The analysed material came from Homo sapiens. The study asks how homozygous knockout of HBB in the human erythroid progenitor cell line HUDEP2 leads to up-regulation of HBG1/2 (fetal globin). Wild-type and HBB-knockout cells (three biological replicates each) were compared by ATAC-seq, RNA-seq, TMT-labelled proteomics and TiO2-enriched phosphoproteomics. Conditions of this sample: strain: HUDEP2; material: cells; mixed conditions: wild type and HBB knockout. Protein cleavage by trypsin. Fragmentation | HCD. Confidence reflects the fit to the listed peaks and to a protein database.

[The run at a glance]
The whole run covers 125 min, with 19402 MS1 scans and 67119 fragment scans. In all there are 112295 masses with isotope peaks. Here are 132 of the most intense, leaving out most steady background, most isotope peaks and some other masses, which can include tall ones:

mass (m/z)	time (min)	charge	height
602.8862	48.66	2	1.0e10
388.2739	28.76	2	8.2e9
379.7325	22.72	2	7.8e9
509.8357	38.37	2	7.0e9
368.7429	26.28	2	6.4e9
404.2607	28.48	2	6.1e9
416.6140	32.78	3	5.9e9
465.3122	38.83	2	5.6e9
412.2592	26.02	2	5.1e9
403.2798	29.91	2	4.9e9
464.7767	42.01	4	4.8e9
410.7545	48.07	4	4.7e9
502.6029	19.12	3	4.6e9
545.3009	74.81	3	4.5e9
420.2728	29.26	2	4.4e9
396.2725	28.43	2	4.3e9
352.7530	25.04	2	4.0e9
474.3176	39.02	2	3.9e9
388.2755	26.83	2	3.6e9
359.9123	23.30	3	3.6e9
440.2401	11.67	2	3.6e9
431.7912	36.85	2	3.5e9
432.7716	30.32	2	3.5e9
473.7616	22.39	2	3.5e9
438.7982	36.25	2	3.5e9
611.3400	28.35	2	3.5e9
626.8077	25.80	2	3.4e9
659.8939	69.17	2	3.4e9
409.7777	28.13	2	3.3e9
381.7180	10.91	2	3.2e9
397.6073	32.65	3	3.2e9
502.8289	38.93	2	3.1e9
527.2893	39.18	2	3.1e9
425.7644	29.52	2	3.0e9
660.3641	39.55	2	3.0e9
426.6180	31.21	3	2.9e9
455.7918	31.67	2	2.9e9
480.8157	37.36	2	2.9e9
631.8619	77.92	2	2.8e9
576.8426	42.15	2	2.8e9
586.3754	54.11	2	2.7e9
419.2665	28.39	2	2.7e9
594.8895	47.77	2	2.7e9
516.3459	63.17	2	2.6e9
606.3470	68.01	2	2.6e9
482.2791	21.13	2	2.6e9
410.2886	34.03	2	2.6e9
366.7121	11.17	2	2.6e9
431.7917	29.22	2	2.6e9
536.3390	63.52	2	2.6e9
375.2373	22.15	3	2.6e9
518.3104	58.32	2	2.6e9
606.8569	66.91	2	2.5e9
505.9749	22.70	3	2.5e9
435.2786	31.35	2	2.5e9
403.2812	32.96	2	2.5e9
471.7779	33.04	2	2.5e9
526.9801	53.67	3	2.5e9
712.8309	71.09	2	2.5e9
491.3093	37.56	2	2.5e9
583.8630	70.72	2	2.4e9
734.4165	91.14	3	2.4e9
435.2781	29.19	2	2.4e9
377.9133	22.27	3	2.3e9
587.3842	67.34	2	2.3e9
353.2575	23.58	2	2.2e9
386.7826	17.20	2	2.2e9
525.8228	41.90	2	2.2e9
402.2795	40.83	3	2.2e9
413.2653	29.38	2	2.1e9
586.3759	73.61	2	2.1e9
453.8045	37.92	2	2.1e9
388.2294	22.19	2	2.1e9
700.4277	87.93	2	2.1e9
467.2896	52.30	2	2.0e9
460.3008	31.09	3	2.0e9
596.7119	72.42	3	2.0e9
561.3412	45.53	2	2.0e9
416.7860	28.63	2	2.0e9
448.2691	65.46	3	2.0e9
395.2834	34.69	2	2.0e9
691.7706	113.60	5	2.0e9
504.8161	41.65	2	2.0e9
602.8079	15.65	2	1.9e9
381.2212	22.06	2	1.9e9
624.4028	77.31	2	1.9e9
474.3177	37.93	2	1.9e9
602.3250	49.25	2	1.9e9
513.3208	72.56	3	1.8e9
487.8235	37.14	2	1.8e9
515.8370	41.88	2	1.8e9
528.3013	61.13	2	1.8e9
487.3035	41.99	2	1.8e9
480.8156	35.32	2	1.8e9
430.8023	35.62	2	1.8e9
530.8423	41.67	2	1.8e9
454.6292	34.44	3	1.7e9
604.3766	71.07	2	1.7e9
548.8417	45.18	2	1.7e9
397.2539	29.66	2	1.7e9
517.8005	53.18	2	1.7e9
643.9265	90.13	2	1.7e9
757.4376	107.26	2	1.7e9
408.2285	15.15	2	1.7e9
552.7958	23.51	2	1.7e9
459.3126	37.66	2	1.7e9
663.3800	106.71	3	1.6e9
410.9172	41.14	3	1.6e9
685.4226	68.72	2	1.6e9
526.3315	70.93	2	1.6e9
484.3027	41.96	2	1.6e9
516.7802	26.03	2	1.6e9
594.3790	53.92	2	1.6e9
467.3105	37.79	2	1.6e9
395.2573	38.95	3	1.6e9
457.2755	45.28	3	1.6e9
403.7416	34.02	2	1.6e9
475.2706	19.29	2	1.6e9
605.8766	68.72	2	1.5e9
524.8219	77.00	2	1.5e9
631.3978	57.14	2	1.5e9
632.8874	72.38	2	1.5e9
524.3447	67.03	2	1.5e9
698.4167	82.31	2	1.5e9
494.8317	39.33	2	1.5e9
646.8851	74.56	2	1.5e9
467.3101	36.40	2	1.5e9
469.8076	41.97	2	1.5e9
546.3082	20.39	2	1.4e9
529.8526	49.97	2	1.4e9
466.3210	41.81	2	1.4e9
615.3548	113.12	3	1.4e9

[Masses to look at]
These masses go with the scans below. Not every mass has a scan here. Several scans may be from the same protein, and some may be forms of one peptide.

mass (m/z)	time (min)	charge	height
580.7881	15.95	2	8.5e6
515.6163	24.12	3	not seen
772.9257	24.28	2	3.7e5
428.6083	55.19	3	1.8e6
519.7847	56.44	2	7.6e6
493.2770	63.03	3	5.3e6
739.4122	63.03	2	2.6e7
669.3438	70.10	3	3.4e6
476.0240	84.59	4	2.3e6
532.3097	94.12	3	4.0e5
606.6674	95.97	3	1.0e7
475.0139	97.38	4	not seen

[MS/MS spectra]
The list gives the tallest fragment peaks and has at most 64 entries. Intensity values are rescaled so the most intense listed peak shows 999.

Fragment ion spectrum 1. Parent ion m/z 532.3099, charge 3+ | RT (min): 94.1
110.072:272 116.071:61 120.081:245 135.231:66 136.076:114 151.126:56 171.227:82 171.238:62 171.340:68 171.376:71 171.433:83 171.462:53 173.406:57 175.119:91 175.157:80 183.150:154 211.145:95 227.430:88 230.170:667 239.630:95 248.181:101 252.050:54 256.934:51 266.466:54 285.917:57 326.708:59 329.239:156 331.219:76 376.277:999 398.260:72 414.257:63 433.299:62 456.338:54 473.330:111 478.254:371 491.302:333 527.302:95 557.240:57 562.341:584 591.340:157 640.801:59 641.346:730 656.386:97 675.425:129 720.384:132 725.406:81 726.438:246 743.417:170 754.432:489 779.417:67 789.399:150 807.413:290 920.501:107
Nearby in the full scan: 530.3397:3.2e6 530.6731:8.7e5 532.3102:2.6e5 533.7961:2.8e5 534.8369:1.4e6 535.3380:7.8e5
Proposed sequence: (tmt)-TM(ox)LESLIADK(tmt) [near certain, 99%]
From: Cytoplasmic FMR1-interacting protein 1 (CYFIP1, Q7L576) (or a close relative)
What each peak is: 376.277 = y(1)+ | 491.302 = y(2)+ | 562.341 = y(3)+ | 675.425 = y(4)+ | 331.219 = b(1)+ | 478.254 = b(2)+ | 591.340 = b(3)+ | 720.384 = b(4)+ | 807.413 = b(5)+ | 920.501 = b(6)+ | 414.257 = b(2)-CH4SO+ | 656.386 = b(4)-CH4SO+ | 743.417 = b(5)-CH4SO+ | 789.399 = b(5)-H2O+ | 779.417 = a(5)+ | 230.170 = intact tag

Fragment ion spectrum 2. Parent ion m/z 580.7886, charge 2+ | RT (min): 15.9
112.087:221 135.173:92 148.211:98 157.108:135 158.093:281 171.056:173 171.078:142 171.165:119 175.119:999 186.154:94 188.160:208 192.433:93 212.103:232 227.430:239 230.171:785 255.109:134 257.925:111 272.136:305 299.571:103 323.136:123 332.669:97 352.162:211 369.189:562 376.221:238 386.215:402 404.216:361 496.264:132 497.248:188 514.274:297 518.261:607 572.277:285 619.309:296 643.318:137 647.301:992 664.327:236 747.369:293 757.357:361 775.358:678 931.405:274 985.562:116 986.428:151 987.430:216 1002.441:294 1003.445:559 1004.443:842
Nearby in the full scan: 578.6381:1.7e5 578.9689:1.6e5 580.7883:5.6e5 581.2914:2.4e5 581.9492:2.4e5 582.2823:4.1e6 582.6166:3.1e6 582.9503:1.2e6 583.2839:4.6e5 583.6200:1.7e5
Proposed sequence: [+229.1629]-C[+71.0371]NEQPNR [very likely, 90%]
From: Cytoplasmic FMR1-interacting protein 1 (CYFIP1, Q7L576) (or a close relative)
What each peak is: 175.119 = y(1)+ | 386.215 = y(3)+ | 514.274 = y(4)+ | 643.318 = y(5)+ | 757.357 = y(6)+ | 404.216 = b(1)+ | 518.261 = b(2)+ | 647.301 = b(3)+ | 775.358 = b(4)+ | 157.108 = y(1)-H2O+ | 158.093 = y(1)-NH3+ | 272.136 = y(2)-NH3+ | 369.189 = y(3)-NH3+ | 496.264 = y(4)-H2O+ | 497.248 = y(4)-NH3+ | 376.221 = a(1)+ | 619.309 = a(3)+ | 747.369 = a(4)+ | 572.277 = parent-NH3++ | 212.103 = internal PN | 112.087 = imm. R-NH3 | 230.171 = intact tag

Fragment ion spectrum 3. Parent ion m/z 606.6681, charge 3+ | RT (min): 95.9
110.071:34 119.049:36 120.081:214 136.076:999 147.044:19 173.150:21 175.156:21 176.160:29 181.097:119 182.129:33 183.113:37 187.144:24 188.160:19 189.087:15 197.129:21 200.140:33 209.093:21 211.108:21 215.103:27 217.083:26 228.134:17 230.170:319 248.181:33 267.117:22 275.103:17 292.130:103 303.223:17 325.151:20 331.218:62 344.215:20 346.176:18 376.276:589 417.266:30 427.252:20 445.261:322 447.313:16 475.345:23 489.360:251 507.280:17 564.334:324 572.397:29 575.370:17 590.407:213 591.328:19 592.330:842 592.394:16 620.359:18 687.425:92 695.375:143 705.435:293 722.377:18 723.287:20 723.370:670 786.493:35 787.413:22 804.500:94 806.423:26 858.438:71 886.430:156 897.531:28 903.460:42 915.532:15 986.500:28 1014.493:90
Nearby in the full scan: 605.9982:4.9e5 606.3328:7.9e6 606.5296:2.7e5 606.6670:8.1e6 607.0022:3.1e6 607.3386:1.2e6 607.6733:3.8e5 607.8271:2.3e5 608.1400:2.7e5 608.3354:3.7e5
Proposed sequence: (tmt)-TNFMYQVDTLK(tmt) [near certain, 99%]
From: Leucine-rich repeat flightless-interacting protein 1 (LRRFIP1, Q32MZ4)
What each peak is: 376.276 = y(1)+ | 489.360 = y(2)+ | 590.407 = y(3)+ | 705.435 = y(4)+ | 804.500 = y(5)+ | 331.218 = b(1)+ | 445.261 = b(2)+ | 592.330 = b(3)+ | 723.370 = b(4)+ | 886.430 = b(5)+ | 1014.493 = b(6)+ | 572.397 = y(3)-H2O+ | 687.425 = y(4)-H2O+ | 344.215 = y(4)-H2O++ | 786.493 = y(5)-H2O+ | 915.532 = y(6)-NH3+ | 427.252 = b(2)-H2O+ | 303.223 = a(1)+ | 417.266 = a(2)+ | 564.334 = a(3)+ | 695.375 = a(4)+ | 858.438 = a(5)+ | 986.500 = a(6)+ | 189.087 = internal DT-CO | 200.140 = internal QV-CO | 215.103 = internal VD | 217.083 = internal DT | 228.134 = internal QV | 292.130 = internal YQ | 120.081 = imm. F | 136.076 = imm. Y | 230.170 = intact tag

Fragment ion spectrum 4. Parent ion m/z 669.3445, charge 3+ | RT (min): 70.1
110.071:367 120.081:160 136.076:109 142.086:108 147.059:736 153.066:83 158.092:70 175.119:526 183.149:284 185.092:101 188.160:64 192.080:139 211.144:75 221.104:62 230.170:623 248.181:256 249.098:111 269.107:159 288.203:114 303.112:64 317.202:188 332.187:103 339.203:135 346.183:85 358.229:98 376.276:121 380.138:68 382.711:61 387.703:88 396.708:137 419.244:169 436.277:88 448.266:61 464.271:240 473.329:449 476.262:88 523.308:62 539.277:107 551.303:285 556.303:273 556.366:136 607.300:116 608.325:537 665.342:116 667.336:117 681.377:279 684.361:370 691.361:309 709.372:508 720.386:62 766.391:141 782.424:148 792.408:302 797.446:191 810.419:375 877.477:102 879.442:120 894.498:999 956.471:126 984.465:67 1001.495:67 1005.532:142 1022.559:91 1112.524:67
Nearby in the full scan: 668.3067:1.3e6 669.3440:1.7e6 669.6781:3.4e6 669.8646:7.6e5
Proposed sequence: [+229.1629]-SFSGTTC[+71.0371]QPIQHMLR [very likely, 90%]
From: Protein virilizer homolog (VIRMA, Q69YN4)
What each peak is: 175.119 = y(1)+ | 288.203 = y(2)+ | 419.244 = y(3)+ | 556.303 = y(4)+ | 684.361 = y(5)+ | 797.446 = y(6)+ | 894.498 = y(7)+ | 1022.559 = y(8)+ | 317.202 = b(1)+ | 464.271 = b(2)+ | 551.303 = b(3)+ | 608.325 = b(4)+ | 709.372 = b(5)+ | 810.419 = b(6)+ | 984.465 = b(7)+ | 1112.524 = b(8)+ | 158.092 = y(1)-NH3+ | 539.277 = y(4)-NH3+ | 667.336 = y(5)-NH3+ | 877.477 = y(7)-NH3+ | 1005.532 = y(8)-NH3+ | 691.361 = b(5)-H2O+ | 792.408 = b(6)-H2O+ | 436.277 = a(2)+ | 523.308 = a(3)+ | 681.377 = a(5)+ | 782.424 = a(6)+ | 956.471 = a(7)+ | 183.149 = internal PI-CO | 211.144 = internal PI | 269.107 = internal HM | 303.112 = internal C[+71.0371]Q | 339.203 = internal QPI | 476.262 = internal PIQH | 607.300 = internal PIQHM | 720.386 = internal PIQHML | 110.071 = imm. H | 120.081 = imm. F | 230.170 = intact tag

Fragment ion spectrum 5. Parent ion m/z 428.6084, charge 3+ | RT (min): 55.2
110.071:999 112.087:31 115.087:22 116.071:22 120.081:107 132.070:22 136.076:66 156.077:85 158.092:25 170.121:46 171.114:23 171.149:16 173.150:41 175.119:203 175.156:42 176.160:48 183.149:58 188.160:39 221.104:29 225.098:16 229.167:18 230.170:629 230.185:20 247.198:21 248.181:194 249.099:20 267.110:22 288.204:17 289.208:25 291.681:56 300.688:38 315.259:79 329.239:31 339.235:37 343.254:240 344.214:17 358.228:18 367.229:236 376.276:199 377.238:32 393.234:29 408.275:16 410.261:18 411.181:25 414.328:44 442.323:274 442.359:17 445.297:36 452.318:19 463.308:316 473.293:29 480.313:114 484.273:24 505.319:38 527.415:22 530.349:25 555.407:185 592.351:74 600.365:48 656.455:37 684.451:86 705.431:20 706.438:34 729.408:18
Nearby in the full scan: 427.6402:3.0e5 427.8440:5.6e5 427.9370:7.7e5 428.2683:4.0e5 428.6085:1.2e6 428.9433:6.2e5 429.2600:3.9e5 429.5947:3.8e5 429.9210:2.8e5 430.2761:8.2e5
Proposed sequence: (tmt)-LVLEHSK(tmt) [near certain, 98%]
From: Protein virilizer homolog (VIRMA, Q69YN4)
What each peak is: 376.276 = y(1)+ | 463.308 = y(2)+ | 600.365 = y(3)+ | 300.688 = y(3)++ | 729.408 = y(4)+ | 343.254 = b(1)+ | 442.323 = b(2)+ | 555.407 = b(3)+ | 684.451 = b(4)+ | 445.297 = y(2)-H2O+ | 291.681 = y(3)-H2O++ | 315.259 = a(1)+ | 414.328 = a(2)+ | 527.415 = a(3)+ | 656.455 = a(4)+ | 225.098 = internal HS | 249.099 = internal EH-H2O | 267.110 = internal EH | 110.071 = imm. H | 230.170 = intact tag

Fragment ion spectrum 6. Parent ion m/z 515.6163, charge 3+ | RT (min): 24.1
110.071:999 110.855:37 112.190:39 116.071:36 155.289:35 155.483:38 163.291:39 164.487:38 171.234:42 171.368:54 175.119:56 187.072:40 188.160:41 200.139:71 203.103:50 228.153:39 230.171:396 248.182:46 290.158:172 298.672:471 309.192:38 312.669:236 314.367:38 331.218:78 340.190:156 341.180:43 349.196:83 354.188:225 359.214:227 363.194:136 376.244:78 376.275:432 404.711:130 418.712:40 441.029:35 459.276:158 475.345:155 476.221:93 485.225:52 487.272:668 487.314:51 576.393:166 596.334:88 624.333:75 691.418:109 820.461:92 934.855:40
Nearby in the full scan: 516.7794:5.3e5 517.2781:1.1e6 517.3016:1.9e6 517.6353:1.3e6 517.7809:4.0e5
Proposed sequence: (tmt)-EQHTEDTVK(tmt) [near certain, 99%]
From: Leucine-rich repeat flightless-interacting protein 1 (LRRFIP1, Q32MZ4)
What each peak is: 376.275 = y(1)+ | 475.345 = y(2)+ | 576.393 = y(3)+ | 691.418 = y(4)+ | 820.461 = y(5)+ | 359.214 = b(1)+ | 487.272 = b(2)+ | 624.333 = b(3)+ | 312.669 = b(3)++ | 363.194 = b(4)++ | 485.225 = b(6)++ | 354.188 = b(4)-H2O++ | 418.712 = b(5)-H2O++ | 476.221 = b(6)-H2O++ | 331.218 = a(1)+ | 459.276 = a(2)+ | 596.334 = a(3)+ | 110.071 = imm. H | 230.171 = intact tag

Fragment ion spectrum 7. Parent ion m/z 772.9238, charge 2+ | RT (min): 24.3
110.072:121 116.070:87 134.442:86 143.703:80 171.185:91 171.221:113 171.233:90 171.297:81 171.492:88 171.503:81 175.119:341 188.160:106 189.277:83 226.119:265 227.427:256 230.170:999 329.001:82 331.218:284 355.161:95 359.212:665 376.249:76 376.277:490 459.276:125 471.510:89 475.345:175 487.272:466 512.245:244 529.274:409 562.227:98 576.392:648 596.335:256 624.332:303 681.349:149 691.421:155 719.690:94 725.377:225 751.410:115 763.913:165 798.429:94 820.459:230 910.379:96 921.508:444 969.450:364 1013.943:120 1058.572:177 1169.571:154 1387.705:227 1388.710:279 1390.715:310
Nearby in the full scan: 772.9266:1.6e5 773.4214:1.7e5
The same neutral mass as scan 6, in a different charge state and at about the same time. The peaks in common include that scan's b(1)+, b(2)+, b(3)+, y(1)+, y(2)+, y(3)+, y(4)+ and y(5)+.
Proposed sequence: (tmt)-EQHTEDTVK(tmt) [near certain, 99%]
From: Leucine-rich repeat flightless-interacting protein 1 (LRRFIP1, Q32MZ4)
What each peak is: 376.277 = y(1)+ | 475.345 = y(2)+ | 576.392 = y(3)+ | 691.421 = y(4)+ | 820.459 = y(5)+ | 921.508 = y(6)+ | 1058.572 = y(7)+ | 359.212 = b(1)+ | 487.272 = b(2)+ | 624.332 = b(3)+ | 725.377 = b(4)+ | 969.450 = b(6)+ | 1169.571 = b(8)+ | 331.218 = a(1)+ | 459.276 = a(2)+ | 596.335 = a(3)+ | 763.913 = parent-H2O++ | 110.072 = imm. H | 230.170 = intact tag

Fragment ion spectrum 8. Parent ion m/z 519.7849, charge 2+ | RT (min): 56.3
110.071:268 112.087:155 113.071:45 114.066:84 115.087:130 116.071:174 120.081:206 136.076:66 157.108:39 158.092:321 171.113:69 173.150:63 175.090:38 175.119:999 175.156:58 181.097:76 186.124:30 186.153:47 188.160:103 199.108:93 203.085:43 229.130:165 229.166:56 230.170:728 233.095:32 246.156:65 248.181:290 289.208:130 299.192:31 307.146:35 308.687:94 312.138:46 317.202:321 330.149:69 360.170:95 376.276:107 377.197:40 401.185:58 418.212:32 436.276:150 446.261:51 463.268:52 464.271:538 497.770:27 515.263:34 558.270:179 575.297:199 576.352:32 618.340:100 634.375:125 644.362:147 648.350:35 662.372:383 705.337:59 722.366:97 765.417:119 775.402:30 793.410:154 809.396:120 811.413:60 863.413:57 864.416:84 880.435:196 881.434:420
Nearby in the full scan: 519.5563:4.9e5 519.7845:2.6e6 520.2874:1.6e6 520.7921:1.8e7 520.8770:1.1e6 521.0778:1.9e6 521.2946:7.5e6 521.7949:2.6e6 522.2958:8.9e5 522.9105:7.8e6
Proposed sequence: (tmt)-SFPTMAR [near certain, 99%]
From: Protein virilizer homolog (VIRMA, Q69YN4)
What each peak is: 175.119 = y(1)+ | 246.156 = y(2)+ | 377.197 = y(3)+ | 575.297 = y(5)+ | 722.366 = y(6)+ | 317.202 = b(1)+ | 464.271 = b(2)+ | 662.372 = b(4)+ | 793.410 = b(5)+ | 157.108 = y(1)-H2O+ | 158.092 = y(1)-NH3+ | 229.130 = y(2)-NH3+ | 360.170 = y(3)-NH3+ | 558.270 = y(5)-NH3+ | 705.337 = y(6)-NH3+ | 446.261 = b(2)-H2O+ | 644.362 = b(4)-H2O+ | 775.402 = b(5)-H2O+ | 289.208 = a(1)+ | 436.276 = a(2)+ | 634.375 = a(4)+ | 765.417 = a(5)+ | 171.113 = internal PT-CO | 175.090 = internal MA-CO | 181.097 = internal PT-H2O | 199.108 = internal PT | 203.085 = internal MA | 233.095 = internal TM | 312.138 = internal PTM-H2O | 330.149 = internal PTM | 401.185 = internal PTMA | 112.087 = imm. R-NH3 | 120.081 = imm. F | 230.170 = intact tag

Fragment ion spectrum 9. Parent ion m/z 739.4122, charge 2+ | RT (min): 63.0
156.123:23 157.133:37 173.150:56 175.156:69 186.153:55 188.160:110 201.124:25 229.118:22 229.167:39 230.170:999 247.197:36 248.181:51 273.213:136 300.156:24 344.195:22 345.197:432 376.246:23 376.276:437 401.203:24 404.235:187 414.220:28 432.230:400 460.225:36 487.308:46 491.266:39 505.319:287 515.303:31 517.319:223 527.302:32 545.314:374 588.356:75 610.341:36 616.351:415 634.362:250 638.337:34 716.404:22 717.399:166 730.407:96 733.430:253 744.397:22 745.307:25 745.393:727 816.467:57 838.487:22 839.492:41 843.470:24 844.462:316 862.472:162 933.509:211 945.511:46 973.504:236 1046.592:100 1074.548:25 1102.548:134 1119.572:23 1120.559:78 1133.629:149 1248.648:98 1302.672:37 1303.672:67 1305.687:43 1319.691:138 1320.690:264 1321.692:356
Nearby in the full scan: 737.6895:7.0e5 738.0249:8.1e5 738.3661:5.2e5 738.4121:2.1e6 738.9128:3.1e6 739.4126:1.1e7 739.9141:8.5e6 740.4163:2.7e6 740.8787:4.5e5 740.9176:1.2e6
Proposed sequence: (tmt)-DSLAEVEEK(tmt) [near certain, 99%]
From: Leucine-rich repeat flightless-interacting protein 1 (LRRFIP1, Q32MZ4)
What each peak is: 376.276 = y(1)+ | 505.319 = y(2)+ | 634.362 = y(3)+ | 733.430 = y(4)+ | 862.472 = y(5)+ | 933.509 = y(6)+ | 1046.592 = y(7)+ | 1133.629 = y(8)+ | 345.197 = b(1)+ | 432.230 = b(2)+ | 545.314 = b(3)+ | 616.351 = b(4)+ | 745.393 = b(5)+ | 844.462 = b(6)+ | 973.504 = b(7)+ | 1102.548 = b(8)+ | 487.308 = y(2)-H2O+ | 716.404 = y(4)-NH3+ | 414.220 = b(2)-H2O+ | 527.302 = b(3)-H2O+ | 404.235 = a(2)+ | 517.319 = a(3)+ | 588.356 = a(4)+ | 717.399 = a(5)+ | 816.467 = a(6)+ | 945.511 = a(7)+ | 1074.548 = a(8)+ | 730.407 = parent-H2O++ | 201.124 = internal SL | 229.118 = internal EV | 300.156 = internal AEV | 401.203 = internal SLAE | 230.170 = intact tag

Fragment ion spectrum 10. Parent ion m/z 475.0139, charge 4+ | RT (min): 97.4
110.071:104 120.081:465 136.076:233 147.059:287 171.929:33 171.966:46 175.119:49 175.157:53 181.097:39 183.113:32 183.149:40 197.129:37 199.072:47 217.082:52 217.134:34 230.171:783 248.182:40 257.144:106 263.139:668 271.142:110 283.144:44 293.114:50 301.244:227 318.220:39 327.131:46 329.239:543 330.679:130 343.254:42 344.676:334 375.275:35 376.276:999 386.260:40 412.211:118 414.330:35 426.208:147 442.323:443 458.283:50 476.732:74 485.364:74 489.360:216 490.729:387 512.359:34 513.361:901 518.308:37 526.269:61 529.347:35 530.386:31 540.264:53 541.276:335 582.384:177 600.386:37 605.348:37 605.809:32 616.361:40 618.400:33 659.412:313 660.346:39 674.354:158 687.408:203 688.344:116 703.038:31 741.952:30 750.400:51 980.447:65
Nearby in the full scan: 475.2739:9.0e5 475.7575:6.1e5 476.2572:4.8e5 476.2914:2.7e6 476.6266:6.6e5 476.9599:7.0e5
Proposed sequence: [+229.1629]-C[+71.0371]HFYEVLSEIK[+229.1629] [very likely, 90%]
From: Protein virilizer homolog (VIRMA, Q69YN4)
What each peak is: 376.276 = y(1)+ | 489.360 = y(2)+ | 618.400 = y(3)+ | 605.348 = y(8)++ | 541.276 = b(2)+ | 271.142 = b(2)++ | 688.344 = b(3)+ | 344.676 = b(3)++ | 426.208 = b(4)++ | 980.447 = b(5)+ | 490.729 = b(5)++ | 540.264 = b(6)++ | 660.346 = a(3)+ | 110.071 = imm. H | 120.081 = imm. F | 136.076 = imm. Y | 230.171 = intact tag

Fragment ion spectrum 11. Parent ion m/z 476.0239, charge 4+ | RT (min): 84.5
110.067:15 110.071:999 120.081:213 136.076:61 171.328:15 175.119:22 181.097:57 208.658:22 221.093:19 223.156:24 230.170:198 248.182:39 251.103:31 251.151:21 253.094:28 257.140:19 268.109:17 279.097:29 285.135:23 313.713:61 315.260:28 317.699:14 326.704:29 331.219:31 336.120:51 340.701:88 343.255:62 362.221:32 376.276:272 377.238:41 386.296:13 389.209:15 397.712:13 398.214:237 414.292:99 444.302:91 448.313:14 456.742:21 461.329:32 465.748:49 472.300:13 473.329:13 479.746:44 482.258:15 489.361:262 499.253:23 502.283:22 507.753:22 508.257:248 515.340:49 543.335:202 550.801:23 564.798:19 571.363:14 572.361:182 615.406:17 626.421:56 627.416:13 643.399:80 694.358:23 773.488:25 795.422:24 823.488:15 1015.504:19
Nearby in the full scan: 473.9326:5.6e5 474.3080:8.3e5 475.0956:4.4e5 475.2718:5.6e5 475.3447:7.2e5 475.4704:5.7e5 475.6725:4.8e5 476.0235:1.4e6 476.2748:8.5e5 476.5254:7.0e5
Proposed sequence: (tmt)-LAEHDYGLFHLK(tmt) [near certain, 99%]
From: Protein virilizer homolog (VIRMA, Q69YN4)
What each peak is: 376.276 = y(1)+ | 489.361 = y(2)+ | 626.421 = y(3)+ | 313.713 = y(3)++ | 773.488 = y(4)+ | 472.300 = y(6)++ | 343.255 = b(1)+ | 414.292 = b(2)+ | 543.335 = b(3)+ | 340.701 = b(4)++ | 795.422 = b(5)+ | 398.214 = b(5)++ | 479.746 = b(6)++ | 1015.504 = b(7)+ | 508.257 = b(7)++ | 564.798 = b(8)++ | 389.209 = b(5)-H2O++ | 499.253 = b(7)-H2O++ | 315.260 = a(1)+ | 386.296 = a(2)+ | 515.340 = a(3)+ | 221.093 = internal YG | 223.156 = internal HL-CO | 251.103 = internal DY-CO | 251.151 = internal HL | 253.094 = internal HD | 257.140 = internal FH-CO | 279.097 = internal DY | 285.135 = internal FH | 336.120 = internal DYG | 110.071 = imm. H | 120.081 = imm. F | 136.076 = imm. Y | 230.170 = intact tag

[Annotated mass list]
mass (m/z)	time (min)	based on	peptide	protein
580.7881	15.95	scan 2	[+229.1629]-C[+71.0371]NEQPNR	CYFIP1 (or a close relative)
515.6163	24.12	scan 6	(tmt)-EQHTEDTVK(tmt)	LRRFIP1
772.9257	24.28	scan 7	(tmt)-EQHTEDTVK(tmt)	LRRFIP1
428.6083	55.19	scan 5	(tmt)-LVLEHSK(tmt)	VIRMA
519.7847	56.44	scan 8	(tmt)-SFPTMAR	VIRMA
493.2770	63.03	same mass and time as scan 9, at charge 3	(tmt)-DSLAEVEEK(tmt)	LRRFIP1
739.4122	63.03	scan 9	(tmt)-DSLAEVEEK(tmt)	LRRFIP1
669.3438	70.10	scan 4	[+229.1629]-SFSGTTC[+71.0371]QPIQHMLR	VIRMA
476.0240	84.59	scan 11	(tmt)-LAEHDYGLFHLK(tmt)	VIRMA
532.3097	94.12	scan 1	(tmt)-TM(ox)LESLIADK(tmt)	CYFIP1 (or a close relative)
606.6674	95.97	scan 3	(tmt)-TNFMYQVDTLK(tmt)	LRRFIP1
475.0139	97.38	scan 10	[+229.1629]-C[+71.0371]HFYEVLSEIK[+229.1629]	VIRMA

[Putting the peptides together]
- Scans 1 and 2: 2 peptides of Cytoplasmic FMR1-interacting protein 1 (CYFIP1, Q7L576). These scans cover residues 98-104 and 564-573 of its 1253 residues. Each could also come from a close relative.
- Scans 3, 6, 7 and 9: 3 peptides of Leucine-rich repeat flightless-interacting protein 1 (LRRFIP1, Q32MZ4). These scans cover residues 162-170, 186-196 and 324-332 of its 808 residues.
- Scans 4, 5, 8, 10 and 11: 5 peptides of Protein virilizer homolog (VIRMA, Q69YN4). These scans cover residues 557-567, 652-658, 1164-1178, 1354-1365 and 1459-1465 of its 1812 residues.